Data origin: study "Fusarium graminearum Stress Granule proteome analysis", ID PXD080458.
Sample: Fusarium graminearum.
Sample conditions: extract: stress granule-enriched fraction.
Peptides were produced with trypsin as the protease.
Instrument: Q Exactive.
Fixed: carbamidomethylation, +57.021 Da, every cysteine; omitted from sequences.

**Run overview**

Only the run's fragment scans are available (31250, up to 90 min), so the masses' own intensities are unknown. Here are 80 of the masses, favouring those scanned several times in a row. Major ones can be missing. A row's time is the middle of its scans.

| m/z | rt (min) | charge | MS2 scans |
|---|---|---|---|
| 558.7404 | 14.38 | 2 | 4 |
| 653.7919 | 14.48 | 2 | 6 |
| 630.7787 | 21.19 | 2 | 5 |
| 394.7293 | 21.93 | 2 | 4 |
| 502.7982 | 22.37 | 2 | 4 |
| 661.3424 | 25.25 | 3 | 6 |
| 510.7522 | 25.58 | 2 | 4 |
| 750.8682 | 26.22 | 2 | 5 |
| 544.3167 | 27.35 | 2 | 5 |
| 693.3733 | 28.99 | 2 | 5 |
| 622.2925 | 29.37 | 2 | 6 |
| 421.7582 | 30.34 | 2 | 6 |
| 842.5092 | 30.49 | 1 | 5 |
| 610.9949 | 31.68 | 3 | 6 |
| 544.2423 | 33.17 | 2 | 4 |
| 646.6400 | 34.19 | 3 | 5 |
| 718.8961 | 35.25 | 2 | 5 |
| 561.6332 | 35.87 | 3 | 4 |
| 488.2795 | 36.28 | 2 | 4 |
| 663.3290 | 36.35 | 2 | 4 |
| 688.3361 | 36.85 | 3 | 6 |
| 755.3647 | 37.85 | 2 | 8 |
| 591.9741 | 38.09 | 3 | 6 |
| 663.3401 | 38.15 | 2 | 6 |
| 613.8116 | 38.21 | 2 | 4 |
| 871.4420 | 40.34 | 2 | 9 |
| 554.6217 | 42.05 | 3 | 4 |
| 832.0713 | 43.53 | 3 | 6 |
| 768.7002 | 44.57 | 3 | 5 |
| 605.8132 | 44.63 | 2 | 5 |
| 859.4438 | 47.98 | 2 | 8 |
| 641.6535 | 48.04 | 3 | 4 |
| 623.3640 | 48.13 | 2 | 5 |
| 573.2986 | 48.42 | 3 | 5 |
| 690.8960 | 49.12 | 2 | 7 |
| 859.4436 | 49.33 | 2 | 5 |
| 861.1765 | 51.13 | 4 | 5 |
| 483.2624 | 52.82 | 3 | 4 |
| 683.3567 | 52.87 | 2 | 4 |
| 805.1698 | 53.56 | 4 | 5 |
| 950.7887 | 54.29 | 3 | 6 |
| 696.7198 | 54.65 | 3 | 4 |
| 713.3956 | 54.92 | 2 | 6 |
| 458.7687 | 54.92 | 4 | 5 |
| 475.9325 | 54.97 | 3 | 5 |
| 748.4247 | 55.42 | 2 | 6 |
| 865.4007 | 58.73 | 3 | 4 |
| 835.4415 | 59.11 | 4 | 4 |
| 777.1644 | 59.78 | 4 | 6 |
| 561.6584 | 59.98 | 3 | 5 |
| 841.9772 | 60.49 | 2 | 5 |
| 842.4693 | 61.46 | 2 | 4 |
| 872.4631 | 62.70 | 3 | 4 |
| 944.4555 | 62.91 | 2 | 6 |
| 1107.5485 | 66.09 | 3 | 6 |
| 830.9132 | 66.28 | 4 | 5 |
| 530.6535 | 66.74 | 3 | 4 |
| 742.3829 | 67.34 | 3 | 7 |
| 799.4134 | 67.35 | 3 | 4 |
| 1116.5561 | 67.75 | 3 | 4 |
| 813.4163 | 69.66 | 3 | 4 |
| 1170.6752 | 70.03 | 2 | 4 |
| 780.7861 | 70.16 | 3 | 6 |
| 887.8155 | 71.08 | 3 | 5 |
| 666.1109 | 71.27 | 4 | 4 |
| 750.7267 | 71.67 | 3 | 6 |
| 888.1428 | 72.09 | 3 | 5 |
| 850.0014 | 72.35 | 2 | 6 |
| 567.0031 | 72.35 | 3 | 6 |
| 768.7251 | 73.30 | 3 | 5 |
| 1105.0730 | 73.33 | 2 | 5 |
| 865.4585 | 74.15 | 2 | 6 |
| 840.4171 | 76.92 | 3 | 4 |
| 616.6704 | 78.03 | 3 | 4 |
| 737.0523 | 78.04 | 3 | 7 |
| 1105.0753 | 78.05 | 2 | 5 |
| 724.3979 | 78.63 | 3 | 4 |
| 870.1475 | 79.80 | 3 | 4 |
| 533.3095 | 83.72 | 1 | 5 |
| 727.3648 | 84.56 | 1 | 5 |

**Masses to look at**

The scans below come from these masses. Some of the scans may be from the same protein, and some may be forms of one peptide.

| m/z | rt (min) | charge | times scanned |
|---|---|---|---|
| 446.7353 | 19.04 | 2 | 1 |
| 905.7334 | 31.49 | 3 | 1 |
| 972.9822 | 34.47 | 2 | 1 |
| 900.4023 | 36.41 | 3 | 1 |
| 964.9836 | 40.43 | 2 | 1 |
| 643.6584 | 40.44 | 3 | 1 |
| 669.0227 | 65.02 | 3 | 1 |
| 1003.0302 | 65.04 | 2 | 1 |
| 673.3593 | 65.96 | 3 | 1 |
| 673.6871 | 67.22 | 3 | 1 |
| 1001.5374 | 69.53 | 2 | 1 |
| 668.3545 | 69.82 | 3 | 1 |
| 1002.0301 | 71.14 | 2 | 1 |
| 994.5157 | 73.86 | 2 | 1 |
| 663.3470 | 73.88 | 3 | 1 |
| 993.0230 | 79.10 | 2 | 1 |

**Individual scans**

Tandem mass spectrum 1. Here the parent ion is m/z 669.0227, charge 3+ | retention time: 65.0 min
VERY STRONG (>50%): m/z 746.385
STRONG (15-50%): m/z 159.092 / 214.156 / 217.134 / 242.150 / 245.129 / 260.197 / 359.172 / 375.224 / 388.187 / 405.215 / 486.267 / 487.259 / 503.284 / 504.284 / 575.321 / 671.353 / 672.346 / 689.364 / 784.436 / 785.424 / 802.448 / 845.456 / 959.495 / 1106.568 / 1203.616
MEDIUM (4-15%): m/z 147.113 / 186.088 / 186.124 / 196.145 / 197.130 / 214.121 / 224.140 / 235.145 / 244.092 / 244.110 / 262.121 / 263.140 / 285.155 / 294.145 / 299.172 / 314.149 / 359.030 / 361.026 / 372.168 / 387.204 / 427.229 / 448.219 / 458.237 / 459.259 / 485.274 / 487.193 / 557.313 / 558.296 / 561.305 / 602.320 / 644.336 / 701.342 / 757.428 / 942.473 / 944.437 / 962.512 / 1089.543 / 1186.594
Shortlist: {"QIYVANLPFNVGWQDLK": "near certain, 99%"}
Source protein: Chromosome 4, complete genome (FGRAMPH1_01T26155, A0A1C3YLE5, Gibberella zeae)
Marked peaks:
- 147.113: y1
- 159.092: W immonium
- 186.088: internal-AN
- 186.124: internal-NV-CO
- 214.121: internal-NV
- 214.156: a2
- 217.134: internal-PF-CO
- 224.140: b2-H2O
- 235.145: internal-YV-CO
- 242.150: b2
- 244.092: internal-QD
- 244.110: internal-GW
- 245.129: internal-PF
- 260.197: y2
- 262.121: internal-FN
- 263.140: internal-YV
- 285.155: internal-VAN
- 299.172: internal-ANL
- 359.172: internal-PFN
- 372.168: internal-GWQ
- 375.224: y3
- 387.204: b3-H2O
- 388.187: b3-NH3
- 405.215: b3
- 448.219: internal-YVAN
- 485.274: y4-H2O
- 487.193: internal-GWQD
- 487.259: b4-NH3
- 503.284: y4
- 504.284: b4
- 557.313: b5-H2O
- 558.296: b5-NH3
- 575.321: b5
- 671.353: b6-H2O
- 689.364: b6
- 701.342: internal-PFNVGW
- 746.385: y6
- 784.436: b7-H2O
- 785.424: b7-NH3
- 802.448: b7
- 845.456: y7
- 942.473: y8-NH3
- 959.495: y8
- 1089.543: y9-NH3
- 1106.568: y9
- 1186.594: y10-NH3
- 1203.616: y10

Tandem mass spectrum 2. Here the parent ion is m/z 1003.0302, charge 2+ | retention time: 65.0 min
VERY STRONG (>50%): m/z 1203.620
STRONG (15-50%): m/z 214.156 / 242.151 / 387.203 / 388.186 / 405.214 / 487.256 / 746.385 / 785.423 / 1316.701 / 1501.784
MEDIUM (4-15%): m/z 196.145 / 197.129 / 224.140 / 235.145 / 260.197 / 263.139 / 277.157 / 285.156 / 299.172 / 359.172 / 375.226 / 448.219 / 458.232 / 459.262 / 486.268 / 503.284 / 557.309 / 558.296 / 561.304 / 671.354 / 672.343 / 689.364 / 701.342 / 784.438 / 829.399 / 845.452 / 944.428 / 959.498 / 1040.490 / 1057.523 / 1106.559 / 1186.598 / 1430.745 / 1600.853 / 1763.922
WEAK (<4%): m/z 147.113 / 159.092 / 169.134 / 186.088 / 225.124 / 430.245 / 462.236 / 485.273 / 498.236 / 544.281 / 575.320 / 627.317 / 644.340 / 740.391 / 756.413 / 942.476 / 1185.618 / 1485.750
Same neutral mass as scan 1, at another charge and at about the same time. Recurring here: scan 1's y2, y3, y4, y6, y7, y8, y9 and y10.
Shortlist: {"QIYVANLPFNVGWQDLK": "near certain, 99%"}
Source protein: Chromosome 4, complete genome (FGRAMPH1_01T26155, A0A1C3YLE5, Gibberella zeae)
Marked peaks:
- 147.113: y1
- 159.092: W immonium
- 186.088: internal-AN
- 214.156: a2
- 224.140: b2-H2O
- 225.124: b2-NH3
- 235.145: internal-YV-CO
- 242.151: b2
- 260.197: y2
- 263.139: internal-YV
- 277.157: internal-IY
- 285.156: internal-VAN
- 299.172: internal-ANL
- 359.172: internal-PFN
- 375.226: y3
- 387.203: b3-H2O
- 388.186: b3-NH3
- 405.214: b3
- 448.219: internal-YVAN
- 485.273: y4-H2O
- 486.268: b4-H2O
- 487.256: b4-NH3
- 503.284: y4
- 557.309: b5-H2O
- 558.296: b5-NH3
- 575.320: b5
- 671.354: b6-H2O
- 672.343: b6-NH3
- 689.364: b6
- 701.342: internal-PFNVGW
- 746.385: y6
- 784.438: b7-H2O
- 785.423: b7-NH3
- 845.452: y7
- 942.476: y8-NH3
- 959.498: y8
- 1106.559: y9
- 1185.618: y10-H2O
- 1186.598: y10-NH3
- 1203.620: y10
- 1316.701: b12
- 1430.745: y12
- 1485.750: b13-NH3
- 1501.784: y13
- 1600.853: y14
- 1763.922: y15

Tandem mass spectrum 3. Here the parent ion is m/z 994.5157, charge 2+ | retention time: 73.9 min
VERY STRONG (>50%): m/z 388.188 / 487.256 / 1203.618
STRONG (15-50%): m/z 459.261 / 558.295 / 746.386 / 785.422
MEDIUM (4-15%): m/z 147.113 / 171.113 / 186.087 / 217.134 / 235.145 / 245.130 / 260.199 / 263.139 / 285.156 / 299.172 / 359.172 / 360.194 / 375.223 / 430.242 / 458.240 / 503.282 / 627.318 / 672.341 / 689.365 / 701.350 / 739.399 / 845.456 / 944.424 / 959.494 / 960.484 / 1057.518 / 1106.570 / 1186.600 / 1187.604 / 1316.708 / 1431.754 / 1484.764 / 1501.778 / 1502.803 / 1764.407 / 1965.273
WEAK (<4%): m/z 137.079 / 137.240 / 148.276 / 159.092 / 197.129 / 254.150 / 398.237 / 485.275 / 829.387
Relative to scan 2, this peptide measures about 17.03 Da lighter. Shared peaks include scan 2's y3, y4, y6, y7, y8, y9, y10 and y13. Moved by the same mass: that scan's b3 to 388.188, b5 to 558.295, b6 to 672.341.
Shortlist: {"[-17.0265]-QIYVANLPFNVGWQDLK": "near certain, 99%"}
Source protein: Chromosome 4, complete genome (FGRAMPH1_01T26155, A0A1C3YLE5, Gibberella zeae)
Marked peaks:
- 147.113: y1
- 159.092: W immonium
- 171.113: internal-VA
- 186.087: internal-AN
- 197.129: a2
- 217.134: internal-PF-CO
- 235.145: internal-YV-CO
- 245.130: internal-PF
- 260.199: y2
- 263.139: internal-YV
- 285.156: internal-VAN
- 299.172: internal-ANL
- 359.172: internal-PFN
- 360.194: a3
- 375.223: y3
- 388.188: b3
- 458.240: internal-PFNV
- 459.261: a4
- 485.275: y4-H2O
- 487.256: b4
- 503.282: y4
- 558.295: b5
- 672.341: b6
- 689.365: y5
- 746.386: y6
- 785.422: b7
- 845.456: y7
- 959.494: y8
- 1106.570: y9
- 1186.600: y10-NH3
- 1187.604: y10-NH3 isotope
- 1203.618: y10
- 1316.708: y11
- 1484.764: y13-NH3
- 1501.778: y13

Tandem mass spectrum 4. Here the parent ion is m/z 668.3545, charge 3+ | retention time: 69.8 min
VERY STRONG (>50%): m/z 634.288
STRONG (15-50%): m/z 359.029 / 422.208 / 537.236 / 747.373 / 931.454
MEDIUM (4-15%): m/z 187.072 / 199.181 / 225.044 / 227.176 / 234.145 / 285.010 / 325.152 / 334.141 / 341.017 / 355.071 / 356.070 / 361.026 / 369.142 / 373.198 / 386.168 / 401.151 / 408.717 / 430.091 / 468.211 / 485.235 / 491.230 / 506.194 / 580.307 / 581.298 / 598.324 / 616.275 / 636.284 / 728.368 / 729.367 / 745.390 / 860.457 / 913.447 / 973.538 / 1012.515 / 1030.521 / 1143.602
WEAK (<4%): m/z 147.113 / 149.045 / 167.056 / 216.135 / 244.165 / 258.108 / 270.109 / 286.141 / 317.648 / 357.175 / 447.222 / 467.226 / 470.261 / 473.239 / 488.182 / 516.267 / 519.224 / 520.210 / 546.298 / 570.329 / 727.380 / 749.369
Shortlist: {"QAGEVLFADVLLLPN[+0.9840]GMSK": "near certain, 99%"}
Source protein: Chromosome 4, complete genome (FGRAMPH1_01T26155, A0A1C3YLE5, Gibberella zeae)
Marked peaks:
- 147.113: y1
- 187.072: internal-GE
- 199.181: internal-LL-CO
- 216.135: y2-H2O
- 227.176: internal-LL
- 234.145: y2
- 258.108: internal-AGE
- 270.109: internal-PN[+0.9840]G
- 286.141: internal-GEV
- 317.648: y6²⁺
- 334.141: internal-FAD
- 357.175: internal-AGEV
- 369.142: b4-NH3
- 386.168: b4
- 401.151: internal-PN[+0.9840]GM
- 422.208: y4
- 447.222: internal-LFAD
- 467.226: b5-H2O
- 468.211: b5-NH3
- 485.235: b5
- 488.182: internal-PN[+0.9840]GMS
- 519.224: y5-H2O
- 520.210: y5-NH3
- 537.236: y5
- 570.329: a6
- 580.307: b6-H2O
- 581.298: b6-NH3
- 598.324: b6
- 616.275: y6-H2O
- 634.288: y6
- 727.380: b7-H2O
- 728.368: b7-NH3
- 729.367: y7-H2O
- 745.390: b7
- 747.373: y7
- 860.457: y8
- 913.447: b9-H2O
- 931.454: b9
- 973.538: y9
- 1012.515: b10-H2O
- 1030.521: b10
- 1143.602: b11

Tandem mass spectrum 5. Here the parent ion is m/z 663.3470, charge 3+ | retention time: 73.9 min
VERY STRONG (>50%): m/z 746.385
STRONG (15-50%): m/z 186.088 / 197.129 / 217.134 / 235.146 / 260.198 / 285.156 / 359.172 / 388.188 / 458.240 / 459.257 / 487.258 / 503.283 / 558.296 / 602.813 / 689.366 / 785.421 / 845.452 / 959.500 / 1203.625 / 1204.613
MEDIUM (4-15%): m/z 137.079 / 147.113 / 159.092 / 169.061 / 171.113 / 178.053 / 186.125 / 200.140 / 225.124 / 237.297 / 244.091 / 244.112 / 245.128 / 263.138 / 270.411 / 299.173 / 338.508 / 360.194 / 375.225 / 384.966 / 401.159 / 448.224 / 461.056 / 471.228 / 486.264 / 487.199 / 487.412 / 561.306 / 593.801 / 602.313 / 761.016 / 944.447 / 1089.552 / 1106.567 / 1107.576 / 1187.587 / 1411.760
The same neutral mass as scan 3, at another charge and at about the same time. Recurring here: that scan's y3, y4, y5, y6, y7, y8, y9 and y10.
Shortlist: {"[-17.0265]-QIYVANLPFNVGWQDLK": "near certain, 99%"}
Source protein: Chromosome 4, complete genome (FGRAMPH1_01T26155, A0A1C3YLE5, Gibberella zeae)
Marked peaks:
- 147.113: y1
- 159.092: W immonium
- 171.113: internal-VA
- 186.088: internal-AN
- 197.129: a2
- 217.134: internal-PF-CO
- 225.124: b2
- 235.146: internal-YV-CO
- 245.128: internal-PF
- 260.198: y2
- 263.138: internal-YV
- 285.156: internal-VAN
- 299.173: internal-ANL
- 359.172: internal-PFN
- 360.194: a3
- 375.225: y3
- 388.188: b3
- 448.224: internal-YVAN
- 458.240: internal-PFNV
- 486.264: y4-NH3
- 487.199: internal-GWQD
- 487.258: b4
- 503.283: y4
- 558.296: b5
- 593.801: y10-NH3²⁺
- 602.313: y10²⁺
- 689.366: y5
- 746.385: y6
- 785.421: b7
- 845.452: y7
- 959.500: y8
- 1089.552: y9-NH3
- 1106.567: y9
- 1107.576: y9 isotope
- 1203.625: y10

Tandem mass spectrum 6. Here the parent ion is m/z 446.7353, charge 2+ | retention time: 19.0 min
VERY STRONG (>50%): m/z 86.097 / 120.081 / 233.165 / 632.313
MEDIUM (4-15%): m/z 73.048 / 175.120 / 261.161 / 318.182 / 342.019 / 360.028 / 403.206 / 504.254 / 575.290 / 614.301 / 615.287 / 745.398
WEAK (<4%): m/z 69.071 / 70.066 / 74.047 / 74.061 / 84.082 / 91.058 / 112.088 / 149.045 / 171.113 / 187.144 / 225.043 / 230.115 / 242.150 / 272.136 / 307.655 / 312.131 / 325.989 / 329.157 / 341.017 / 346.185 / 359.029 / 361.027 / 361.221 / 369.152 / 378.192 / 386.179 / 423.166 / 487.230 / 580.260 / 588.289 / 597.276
Shortlist: {"FIGATGGNR": "near certain, 99%"}
Source protein: Chromosome 4, complete genome (FGRAMPH1_01T26155, A0A1C3YLE5, Gibberella zeae)
Marked peaks:
- 74.061: T immonium
- 86.097: L/I immonium
- 112.088: R-NH3 immonium
- 120.081: F immonium
- 171.113: internal-IG
- 175.120: y1
- 230.115: internal-GAT
- 233.165: a2
- 242.150: internal-IGA
- 261.161: b2
- 272.136: y2-NH3
- 307.655: y7-H2O²⁺
- 318.182: b3
- 329.157: y3-NH3
- 346.185: y3
- 386.179: y4-NH3
- 403.206: y4
- 487.230: y5-NH3
- 504.254: y5
- 575.290: y6
- 614.301: y7-H2O
- 615.287: y7-NH3
- 632.313: y7
- 745.398: y8

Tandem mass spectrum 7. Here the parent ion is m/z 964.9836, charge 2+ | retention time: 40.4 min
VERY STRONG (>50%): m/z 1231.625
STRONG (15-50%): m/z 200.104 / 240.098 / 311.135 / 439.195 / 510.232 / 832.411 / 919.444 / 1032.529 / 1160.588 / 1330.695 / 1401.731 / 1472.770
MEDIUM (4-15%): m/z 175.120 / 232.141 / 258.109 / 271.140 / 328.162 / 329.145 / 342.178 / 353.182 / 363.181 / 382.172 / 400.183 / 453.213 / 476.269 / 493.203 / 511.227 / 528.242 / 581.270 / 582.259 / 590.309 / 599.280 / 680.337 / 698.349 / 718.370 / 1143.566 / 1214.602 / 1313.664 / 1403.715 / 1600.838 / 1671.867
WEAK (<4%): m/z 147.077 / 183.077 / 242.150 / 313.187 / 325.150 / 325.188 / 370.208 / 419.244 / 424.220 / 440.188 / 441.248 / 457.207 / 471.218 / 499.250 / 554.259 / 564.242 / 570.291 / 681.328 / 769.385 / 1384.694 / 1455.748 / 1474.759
Shortlist: {"EQAQAAVAQLSNQNLMGR": "near certain, 99%"}
Source protein: Chromosome 4, complete genome (FGRAMPH1_01T26155, A0A1C3YLE5, Gibberella zeae)
Marked peaks:
- 175.120: y1
- 200.104: internal-QA
- 232.141: y2
- 240.098: b2-H2O
- 242.150: internal-QL
- 258.109: b2
- 271.140: internal-AQA
- 311.135: b3-H2O
- 313.187: internal-AQL
- 328.162: internal-QAQ
- 329.145: b3
- 342.178: internal-AQAA
- 363.181: y3
- 370.208: internal-QAAV
- 439.195: b4-H2O
- 457.207: b4
- 476.269: y4
- 510.232: b5-H2O
- 528.242: b5
- 581.270: b6-H2O
- 582.259: b6-NH3
- 590.309: y5
- 599.280: b6
- 680.337: b7-H2O
- 681.328: b7-NH3
- 698.349: b7
- 718.370: y6
- 769.385: b8
- 832.411: y7
- 919.444: y8
- 1032.529: y9
- 1143.566: y10-NH3
- 1160.588: y10
- 1214.602: y11-NH3
- 1231.625: y11
- 1313.664: y12-NH3
- 1330.695: y12
- 1384.694: y13-NH3
- 1401.731: y13
- 1455.748: y14-NH3
- 1472.770: y14
- 1600.838: y15
- 1671.867: y16

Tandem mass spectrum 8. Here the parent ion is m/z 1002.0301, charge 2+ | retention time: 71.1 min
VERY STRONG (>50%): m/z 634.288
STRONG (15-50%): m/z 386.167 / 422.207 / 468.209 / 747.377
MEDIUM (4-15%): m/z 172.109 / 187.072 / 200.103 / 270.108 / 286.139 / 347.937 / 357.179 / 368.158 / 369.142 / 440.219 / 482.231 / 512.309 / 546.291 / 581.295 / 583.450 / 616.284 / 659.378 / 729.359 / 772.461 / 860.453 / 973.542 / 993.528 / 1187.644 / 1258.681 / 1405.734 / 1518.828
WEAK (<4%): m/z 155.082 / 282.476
Same neutral mass as scan 4, at another charge. The peaks in common include scan 4's b4, y4, y6, y7, y8 and y9.
Shortlist: {"QAGEVLFADVLLLPN[+0.9840]GMSK": "near certain, 98%"}
Source protein: Chromosome 4, complete genome (FGRAMPH1_01T26155, A0A1C3YLE5, Gibberella zeae)
Marked peaks:
- 172.109: a2
- 187.072: internal-GE
- 200.103: b2
- 270.108: internal-PN[+0.9840]G
- 286.139: internal-GEV
- 357.179: internal-AGEV
- 368.158: b4-H2O
- 369.142: b4-NH3
- 386.167: b4
- 422.207: y4
- 468.209: b5-NH3
- 581.295: b6-NH3
- 616.284: y6-H2O
- 634.288: y6
- 729.359: y7-H2O
- 747.377: y7
- 860.453: y8
- 973.542: y9
- 993.528: precursor-NH3²⁺
- 1187.644: y11
- 1258.681: y12
- 1405.734: y13
- 1518.828: y14

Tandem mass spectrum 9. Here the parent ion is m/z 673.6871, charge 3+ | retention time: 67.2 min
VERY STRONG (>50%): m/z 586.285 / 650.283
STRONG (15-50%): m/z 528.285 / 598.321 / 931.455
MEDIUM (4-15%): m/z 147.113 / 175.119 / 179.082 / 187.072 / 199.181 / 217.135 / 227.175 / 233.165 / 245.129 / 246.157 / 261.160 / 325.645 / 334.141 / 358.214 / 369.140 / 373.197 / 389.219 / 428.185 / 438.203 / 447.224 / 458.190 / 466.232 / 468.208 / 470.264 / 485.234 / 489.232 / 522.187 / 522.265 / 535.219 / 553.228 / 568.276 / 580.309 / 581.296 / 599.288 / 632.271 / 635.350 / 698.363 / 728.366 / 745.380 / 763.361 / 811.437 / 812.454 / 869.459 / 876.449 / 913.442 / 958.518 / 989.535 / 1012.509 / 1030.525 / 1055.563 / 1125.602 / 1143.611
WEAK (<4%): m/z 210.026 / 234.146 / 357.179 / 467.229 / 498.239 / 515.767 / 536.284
Relative to scan 8, the neutral mass is about 15.99 Da heavier. Shifted by that mass: scan 8's y4 to 438.203, y6 to 650.283, y7 to 763.361, y8 to 876.449, y9 to 989.535.
Shortlist: {"QAGEVLFADVLLLPN[+0.9840]GM[+15.9949]SK": "near certain, 99%"}
Source protein: Chromosome 4, complete genome (FGRAMPH1_01T26155, A0A1C3YLE5, Gibberella zeae)
Marked peaks:
- 147.113: y1
- 187.072: internal-GE
- 199.181: internal-LL-CO
- 227.175: internal-LL
- 233.165: internal-LF-CO
- 234.146: y2
- 261.160: internal-LF
- 325.645: y6²⁺
- 334.141: internal-FAD
- 357.179: internal-AGEV
- 369.140: b4-NH3
- 438.203: y4
- 447.224: internal-LFAD
- 467.229: b5-H2O
- 468.208: b5-NH3
- 485.234: b5
- 489.232: y5-CH4SO
- 535.219: y5-H2O
- 536.284: y10-NH3²⁺
- 553.228: y5
- 580.309: b6-H2O
- 581.296: b6-NH3
- 586.285: y6-CH4SO
- 598.321: b6
- 632.271: y6-H2O
- 650.283: y6
- 728.366: b7-NH3
- 745.380: b7
- 763.361: y7
- 812.454: y8-CH4SO
- 876.449: y8
- 913.442: b9-H2O
- 931.455: b9
- 989.535: y9
- 1012.509: b10-H2O
- 1030.525: b10
- 1125.602: b11-H2O
- 1143.611: b11

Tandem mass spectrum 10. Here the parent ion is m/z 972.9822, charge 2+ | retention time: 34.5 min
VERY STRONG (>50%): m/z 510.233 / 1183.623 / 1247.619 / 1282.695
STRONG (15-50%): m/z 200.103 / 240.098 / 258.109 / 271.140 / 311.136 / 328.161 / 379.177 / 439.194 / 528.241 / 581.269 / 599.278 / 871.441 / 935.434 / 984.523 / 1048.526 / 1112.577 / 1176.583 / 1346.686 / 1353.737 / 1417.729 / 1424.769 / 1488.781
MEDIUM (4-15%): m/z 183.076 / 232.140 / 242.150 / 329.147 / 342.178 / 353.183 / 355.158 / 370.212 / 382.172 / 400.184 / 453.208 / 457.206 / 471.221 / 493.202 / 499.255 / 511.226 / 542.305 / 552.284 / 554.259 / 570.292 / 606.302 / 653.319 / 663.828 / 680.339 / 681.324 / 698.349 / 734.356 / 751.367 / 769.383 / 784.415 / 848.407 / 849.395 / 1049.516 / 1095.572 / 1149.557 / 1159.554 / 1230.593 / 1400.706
Against scan 7, the neutral mass is about 16.00 Da heavier. Shared peaks include that scan's b2, b3, b4, b5, b6, b7, b8 and y2. Moved by the same mass: scan 7's y3 to 379.177, y5 to 606.302, y6 to 734.356, y7 to 848.407, y8 to 935.434.
Shortlist: {"EQAQAAVAQLSNQNLM[+15.9949]GR": "near certain, 99%"}
Source protein: Chromosome 4, complete genome (FGRAMPH1_01T26155, A0A1C3YLE5, Gibberella zeae)
Marked peaks:
- 200.103: internal-QA
- 232.140: y2
- 240.098: b2-H2O
- 242.150: internal-QL
- 258.109: b2
- 271.140: internal-AQA
- 311.136: b3-H2O
- 328.161: internal-QAQ
- 329.147: b3
- 342.178: internal-AQAA
- 370.212: internal-QAAV
- 379.177: y3
- 439.194: b4-H2O
- 457.206: b4
- 510.233: b5-H2O
- 528.241: b5
- 542.305: y5-CH4SO
- 581.269: b6-H2O
- 599.278: b6
- 606.302: y5
- 680.339: b7-H2O
- 681.324: b7-NH3
- 698.349: b7
- 734.356: y6
- 751.367: b8-H2O
- 769.383: b8
- 848.407: y7
- 871.441: y8-CH4SO
- 935.434: y8
- 984.523: y9-CH4SO
- 1048.526: y9
- 1112.577: y10-CH4SO
- 1159.554: y10-NH3
- 1176.583: y10
- 1183.623: y11-CH4SO
- 1230.593: y11-NH3
- 1247.619: y11
- 1282.695: y12-CH4SO
- 1346.686: y12
- 1400.706: y13-NH3
- 1417.729: y13
- 1424.769: y14-CH4SO
- 1488.781: y14

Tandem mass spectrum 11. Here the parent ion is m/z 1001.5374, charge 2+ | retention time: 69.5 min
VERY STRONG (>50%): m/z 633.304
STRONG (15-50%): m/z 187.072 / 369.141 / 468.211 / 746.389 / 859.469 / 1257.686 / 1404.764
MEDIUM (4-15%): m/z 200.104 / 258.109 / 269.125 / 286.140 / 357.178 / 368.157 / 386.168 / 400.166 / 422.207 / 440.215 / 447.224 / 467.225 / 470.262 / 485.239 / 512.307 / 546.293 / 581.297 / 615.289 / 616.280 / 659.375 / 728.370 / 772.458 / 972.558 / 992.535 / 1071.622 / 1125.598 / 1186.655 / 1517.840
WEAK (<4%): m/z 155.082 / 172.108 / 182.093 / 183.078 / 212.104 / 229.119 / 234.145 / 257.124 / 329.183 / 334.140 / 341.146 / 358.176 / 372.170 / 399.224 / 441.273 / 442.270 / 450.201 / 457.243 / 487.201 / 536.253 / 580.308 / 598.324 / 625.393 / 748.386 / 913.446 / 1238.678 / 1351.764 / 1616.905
Relative to scan 4, the neutral mass is about 0.98 Da lighter. The peaks in common include scan 4's b4, b5, b6, y2 and y4. Moved by the same mass: that scan's y5 to 536.253, y6 to 633.304, y7 to 746.389, y8 to 859.469, y9 to 972.558.
Shortlist: {"QAGEVLFADVLLLPNGMSK": "near certain, 99%"}
Source protein: Chromosome 4, complete genome (FGRAMPH1_01T26155, A0A1C3YLE5, Gibberella zeae)
Marked peaks:
- 172.108: a2
- 182.093: b2-H2O
- 183.078: b2-NH3
- 187.072: internal-GE
- 200.104: b2
- 212.104: internal-PN
- 229.119: internal-EV
- 234.145: y2
- 257.124: b3
- 258.109: internal-AGE
- 269.125: internal-PNG
- 286.140: internal-GEV
- 334.140: internal-FAD
- 357.178: internal-AGEV
- 368.157: b4-H2O
- 369.141: b4-NH3
- 386.168: b4
- 399.224: internal-GEVL
- 400.166: internal-PNGM
- 422.207: y4
- 441.273: internal-DVLL
- 447.224: internal-LFAD
- 457.243: a5
- 467.225: b5-H2O
- 468.211: b5-NH3
- 485.239: b5
- 487.201: internal-PNGMS
- 536.253: y5
- 580.308: b6-H2O
- 581.297: b6-NH3
- 598.324: b6
- 615.289: y6-H2O
- 616.280: y6-NH3
- 633.304: y6
- 728.370: b7-NH3
- 746.389: y7
- 859.469: y8
- 913.446: b9-H2O
- 972.558: y9
- 992.535: precursor-H2O²⁺
- 1071.622: y10
- 1125.598: b11-H2O
- 1186.655: y11
- 1238.678: b12-H2O
- 1257.686: y12
- 1351.764: b13-H2O
- 1404.764: y13
- 1517.840: y14
- 1616.905: y15

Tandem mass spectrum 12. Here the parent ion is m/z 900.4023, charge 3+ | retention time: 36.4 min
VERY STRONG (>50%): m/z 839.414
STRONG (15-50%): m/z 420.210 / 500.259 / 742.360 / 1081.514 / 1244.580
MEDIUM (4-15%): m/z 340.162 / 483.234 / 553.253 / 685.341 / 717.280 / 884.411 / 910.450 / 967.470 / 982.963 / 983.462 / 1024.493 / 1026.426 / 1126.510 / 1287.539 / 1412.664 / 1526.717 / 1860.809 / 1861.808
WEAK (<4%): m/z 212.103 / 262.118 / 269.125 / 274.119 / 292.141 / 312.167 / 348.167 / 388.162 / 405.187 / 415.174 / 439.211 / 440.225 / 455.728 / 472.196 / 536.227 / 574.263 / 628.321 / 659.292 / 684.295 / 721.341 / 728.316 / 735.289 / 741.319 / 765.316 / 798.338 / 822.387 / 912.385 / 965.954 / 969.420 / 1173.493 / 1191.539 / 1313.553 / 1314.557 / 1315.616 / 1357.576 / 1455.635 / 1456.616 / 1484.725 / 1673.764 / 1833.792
Shortlist: {"GGFGGGGGGMPGHFNPAYGGGAPGGGAPGGGGR": "near certain, 99%"}
Source protein: Chromosome 4, complete genome (FGRAMPH1_01T26155, A0A1C3YLE5, Gibberella zeae)
Marked peaks:
- 212.103: internal-NP
- 262.118: b3
- 269.125: internal-PGGG
- 292.141: internal-PGH
- 340.162: internal-PGGGA
- 415.174: b6-H2O
- 420.210: y11²⁺
- 439.211: internal-PGHF
- 455.728: y12²⁺
- 472.196: b7-H2O
- 483.234: y6-NH3
- 500.259: y6
- 553.253: internal-PGHFN
- 628.321: y8
- 685.341: y9
- 717.280: b10-H2O
- 728.316: b17²⁺
- 735.289: b10
- 742.360: y10
- 822.387: y11-NH3
- 839.414: y11
- 910.450: y12
- 967.470: y13
- 982.963: y23²⁺
- 983.462: y23²⁺ isotope
- 1024.493: y14
- 1026.426: b13
- 1081.514: y15
- 1173.493: b14
- 1244.580: y16
- 1287.539: b15
- 1315.616: y17
- 1412.664: y18
- 1455.635: b17
- 1526.717: y19
- 1860.809: b22
- 1861.808: b22 isotope

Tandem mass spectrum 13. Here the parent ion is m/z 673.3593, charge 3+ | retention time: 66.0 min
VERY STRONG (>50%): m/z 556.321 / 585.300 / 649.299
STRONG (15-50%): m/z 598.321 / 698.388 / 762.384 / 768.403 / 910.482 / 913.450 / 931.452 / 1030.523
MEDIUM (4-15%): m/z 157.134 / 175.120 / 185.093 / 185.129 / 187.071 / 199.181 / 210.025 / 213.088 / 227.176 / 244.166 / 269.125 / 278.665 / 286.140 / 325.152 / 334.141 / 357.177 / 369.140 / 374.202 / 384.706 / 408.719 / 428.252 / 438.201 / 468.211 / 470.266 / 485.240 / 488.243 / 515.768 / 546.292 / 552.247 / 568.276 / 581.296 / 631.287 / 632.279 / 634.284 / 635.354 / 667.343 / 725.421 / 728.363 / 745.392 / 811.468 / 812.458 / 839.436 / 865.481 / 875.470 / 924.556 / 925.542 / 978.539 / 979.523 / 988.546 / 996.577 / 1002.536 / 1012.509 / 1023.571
Against scan 9, this peptide measures about 0.98 Da lighter. The peaks in common include that scan's b5, b6, b7, b9, b10 and y4. Moved by the same mass, divided by the ion's charge: that scan's y5 to 552.247, y6 to 649.299, y6²⁺ to 325.152, y7 to 762.384, y8 to 875.470.
Shortlist: {"QAGEVLFADVLLLPNGM[+15.9949]SK": "near certain, 99%"}
Source protein: Chromosome 4, complete genome (FGRAMPH1_01T26155, A0A1C3YLE5, Gibberella zeae)
Marked peaks:
- 187.071: internal-GE
- 199.181: internal-LL-CO
- 227.176: internal-LL
- 269.125: internal-PNG
- 286.140: internal-GEV
- 325.152: y6²⁺
- 334.141: internal-FAD
- 369.140: b4-NH3
- 374.202: y4-CH4SO
- 438.201: y4
- 468.211: b5-NH3
- 485.240: b5
- 552.247: y5
- 581.296: b6-NH3
- 585.300: y6-CH4SO
- 598.321: b6
- 631.287: y6-H2O
- 632.279: y6-NH3
- 649.299: y6
- 698.388: y7-CH4SO
- 728.363: b7-NH3
- 745.392: b7
- 762.384: y7
- 811.468: y8-CH4SO
- 875.470: y8
- 913.450: b9-H2O
- 924.556: y9-CH4SO
- 931.452: b9
- 988.546: y9
- 1012.509: b10-H2O
- 1030.523: b10
Apparently also in the isolation window: ALDGVAVVSALIAAPDPAAAAR (3+, m/z 673.71): y1 175.120, b2 185.129, b4 357.177, y6 556.321, b8 725.421, y8 768.403, b9 812.458, y9 839.436, y10 910.482, b11 996.577

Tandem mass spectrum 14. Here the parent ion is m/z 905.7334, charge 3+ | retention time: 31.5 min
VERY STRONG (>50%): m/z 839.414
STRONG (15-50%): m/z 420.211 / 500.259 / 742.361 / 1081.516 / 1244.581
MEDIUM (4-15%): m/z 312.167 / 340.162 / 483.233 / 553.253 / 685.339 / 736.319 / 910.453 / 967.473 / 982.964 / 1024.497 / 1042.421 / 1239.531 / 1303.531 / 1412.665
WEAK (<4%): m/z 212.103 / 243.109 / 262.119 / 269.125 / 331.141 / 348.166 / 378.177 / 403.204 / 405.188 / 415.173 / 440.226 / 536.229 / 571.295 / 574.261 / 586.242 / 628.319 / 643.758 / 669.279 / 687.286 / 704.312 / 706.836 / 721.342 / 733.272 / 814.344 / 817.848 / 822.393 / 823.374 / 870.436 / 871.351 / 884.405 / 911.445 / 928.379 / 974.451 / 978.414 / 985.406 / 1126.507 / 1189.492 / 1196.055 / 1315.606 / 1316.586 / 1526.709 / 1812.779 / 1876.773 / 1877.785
Relative to scan 12, the neutral mass is about 15.99 Da heavier. Recurring here: that scan's y13, y14, y15, y16, y17, y18, y19 and y23²⁺. Shifted by that mass, divided by the ion's charge: that scan's b13 to 1042.421, b14 to 1189.492, b15 to 1303.531, b17²⁺ to 736.319, b22 to 1876.773.
Shortlist: {"GGFGGGGGGM[+15.9949]PGHFNPAYGGGAPGGGAPGGGGR": "near certain, 99%"}
Source protein: Chromosome 4, complete genome (FGRAMPH1_01T26155, A0A1C3YLE5, Gibberella zeae)
Marked peaks:
- 212.103: internal-NP
- 243.109: internal-GGGA
- 262.119: b3
- 269.125: internal-PGGG
- 340.162: internal-PGGGA
- 403.204: y5
- 415.173: b6-H2O
- 420.211: y11²⁺
- 483.233: y6-NH3
- 500.259: y6
- 553.253: internal-PGHFN
- 571.295: y7
- 586.242: b9-H2O
- 628.319: y8
- 643.758: b15-NH3²⁺
- 685.339: y9
- 687.286: b10-CH4SO
- 706.836: y18²⁺
- 733.272: b10-H2O
- 736.319: b17²⁺
- 742.361: y10
- 817.848: b18²⁺
- 822.393: y11-NH3
- 839.414: y11
- 884.405: precursor-CH4SO³⁺
- 910.453: y12
- 967.473: y13
- 974.451: y23-NH3²⁺
- 978.414: b23-H2O²⁺
- 982.964: y23²⁺
- 1024.497: y14
- 1042.421: b13
- 1081.516: y15
- 1189.492: b14
- 1239.531: b15-CH4SO
- 1244.581: y16
- 1303.531: b15
- 1315.606: y17
- 1412.665: y18
- 1526.709: y19
- 1812.779: b22-CH4SO
- 1876.773: b22
- 1877.785: b22 isotope

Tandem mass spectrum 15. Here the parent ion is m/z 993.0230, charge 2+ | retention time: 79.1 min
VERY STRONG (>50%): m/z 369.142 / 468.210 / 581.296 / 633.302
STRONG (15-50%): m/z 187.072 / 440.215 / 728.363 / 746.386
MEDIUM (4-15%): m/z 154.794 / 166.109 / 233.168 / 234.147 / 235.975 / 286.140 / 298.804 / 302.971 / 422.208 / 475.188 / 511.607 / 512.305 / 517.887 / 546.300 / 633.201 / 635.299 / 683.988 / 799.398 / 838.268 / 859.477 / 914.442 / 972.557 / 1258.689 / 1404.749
Relative to scan 11, this peptide measures about 17.03 Da lighter. Recurring here: that scan's y2, y4, y6, y7, y8, y9 and y13. Shifted by that mass: that scan's b4 to 369.142, b5 to 468.210, b6 to 581.296.
Shortlist: {"[-17.0265]-QAGEVLFADVLLLPNGMSK": "near certain, 99%"}
Source protein: Chromosome 4, complete genome (FGRAMPH1_01T26155, A0A1C3YLE5, Gibberella zeae)
Marked peaks:
- 187.072: internal-GE
- 234.147: y2
- 286.140: internal-GEV
- 369.142: b4
- 422.208: y4
- 440.215: a5
- 468.210: b5
- 581.296: b6
- 633.302: y6
- 728.363: b7
- 746.386: y7
- 799.398: b8
- 859.477: y8
- 914.442: b9
- 972.557: y9
- 1404.749: y13

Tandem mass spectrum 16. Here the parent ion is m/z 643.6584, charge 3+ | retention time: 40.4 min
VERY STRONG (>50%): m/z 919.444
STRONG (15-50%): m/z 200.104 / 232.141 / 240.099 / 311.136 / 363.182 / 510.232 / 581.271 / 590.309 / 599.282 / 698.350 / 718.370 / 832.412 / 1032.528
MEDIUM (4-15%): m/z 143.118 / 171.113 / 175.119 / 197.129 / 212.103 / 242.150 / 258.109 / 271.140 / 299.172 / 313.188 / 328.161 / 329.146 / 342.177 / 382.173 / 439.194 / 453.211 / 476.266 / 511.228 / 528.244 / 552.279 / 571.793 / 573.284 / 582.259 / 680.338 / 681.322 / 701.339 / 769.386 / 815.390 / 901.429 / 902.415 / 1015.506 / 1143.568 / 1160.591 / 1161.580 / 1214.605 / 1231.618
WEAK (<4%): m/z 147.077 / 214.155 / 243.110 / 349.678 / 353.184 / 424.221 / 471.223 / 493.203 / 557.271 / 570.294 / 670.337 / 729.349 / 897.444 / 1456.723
Same neutral mass as scan 7, at another charge and at about the same time. Shared peaks include scan 7's y4, y5, y6, y7, y8, y9, y10 and y11.
Shortlist: {"EQAQAAVAQLSNQNLMGR": "near certain, 99%"}
Source protein: Chromosome 4, complete genome (FGRAMPH1_01T26155, A0A1C3YLE5, Gibberella zeae)
Marked peaks:
- 143.118: internal-AV-CO
- 171.113: internal-AV
- 175.119: y1
- 200.104: internal-QA
- 214.155: internal-QL-CO
- 232.141: y2
- 240.099: b2-H2O
- 242.150: internal-QL
- 243.110: internal-NQ
- 258.109: b2
- 271.140: internal-AQA
- 299.172: internal-VAQ
- 311.136: b3-H2O
- 313.188: internal-AQL
- 328.161: internal-QAQ
- 329.146: b3
- 342.177: internal-AQAA
- 363.182: y3
- 439.194: b4-H2O
- 476.266: y4
- 510.232: b5-H2O
- 528.244: b5
- 571.793: y10-H2O²⁺
- 573.284: y5-NH3
- 581.271: b6-H2O
- 582.259: b6-NH3
- 590.309: y5
- 599.282: b6
- 680.338: b7-H2O
- 681.322: b7-NH3
- 698.350: b7
- 701.339: y6-NH3
- 718.370: y6
- 769.386: b8
- 815.390: y7-NH3
- 832.412: y7
- 897.444: b9
- 901.429: y8-H2O
- 902.415: y8-NH3
- 919.444: y8
- 1015.506: y9-NH3
- 1032.528: y9
- 1143.568: y10-NH3
- 1160.591: y10
- 1214.605: y11-NH3
- 1231.618: y11

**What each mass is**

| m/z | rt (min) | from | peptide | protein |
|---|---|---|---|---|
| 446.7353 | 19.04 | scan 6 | FIGATGGNR | Chromosome 4, complete genome (A0A1C3YLE5) |
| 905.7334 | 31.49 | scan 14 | GGFGGGGGGM[+15.9949]PGHFNPAYGGGAPGGGAPGGGGR | Chromosome 4, complete genome (A0A1C3YLE5) |
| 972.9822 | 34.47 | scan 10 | EQAQAAVAQLSNQNLM[+15.9949]GR | Chromosome 4, complete genome (A0A1C3YLE5) |
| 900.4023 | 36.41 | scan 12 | GGFGGGGGGMPGHFNPAYGGGAPGGGAPGGGGR | Chromosome 4, complete genome (A0A1C3YLE5) |
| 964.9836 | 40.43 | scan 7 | EQAQAAVAQLSNQNLMGR | Chromosome 4, complete genome (A0A1C3YLE5) |
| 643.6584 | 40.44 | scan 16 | EQAQAAVAQLSNQNLMGR | Chromosome 4, complete genome (A0A1C3YLE5) |
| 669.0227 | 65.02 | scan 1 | QIYVANLPFNVGWQDLK | Chromosome 4, complete genome (A0A1C3YLE5) |
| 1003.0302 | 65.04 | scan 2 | QIYVANLPFNVGWQDLK | Chromosome 4, complete genome (A0A1C3YLE5) |
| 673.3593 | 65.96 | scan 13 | QAGEVLFADVLLLPNGM[+15.9949]SK | Chromosome 4, complete genome (A0A1C3YLE5) |
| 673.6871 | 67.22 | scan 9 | QAGEVLFADVLLLPN[+0.9840]GM[+15.9949]SK | Chromosome 4, complete genome (A0A1C3YLE5) |
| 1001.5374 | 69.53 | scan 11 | QAGEVLFADVLLLPNGMSK | Chromosome 4, complete genome (A0A1C3YLE5) |
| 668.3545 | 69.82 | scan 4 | QAGEVLFADVLLLPN[+0.9840]GMSK | Chromosome 4, complete genome (A0A1C3YLE5) |
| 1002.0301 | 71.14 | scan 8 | QAGEVLFADVLLLPN[+0.9840]GMSK | Chromosome 4, complete genome (A0A1C3YLE5) |
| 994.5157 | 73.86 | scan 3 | [-17.0265]-QIYVANLPFNVGWQDLK | Chromosome 4, complete genome (A0A1C3YLE5) |
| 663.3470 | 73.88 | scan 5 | [-17.0265]-QIYVANLPFNVGWQDLK | Chromosome 4, complete genome (A0A1C3YLE5) |
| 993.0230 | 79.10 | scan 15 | [-17.0265]-QAGEVLFADVLLLPNGMSK | Chromosome 4, complete genome (A0A1C3YLE5) |

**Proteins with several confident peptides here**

- Scans 1, 2, 3, 4, 5, 6, 7, 8, 9, 10, 11, 12, 13, 14, 15 and 16: 5 peptides of Chromosome 4, complete genome (FGRAMPH1_01T26155, A0A1C3YLE5, Gibberella zeae). These scans cover residues 125-143, 154-171 and 185-243 of its 489 residues.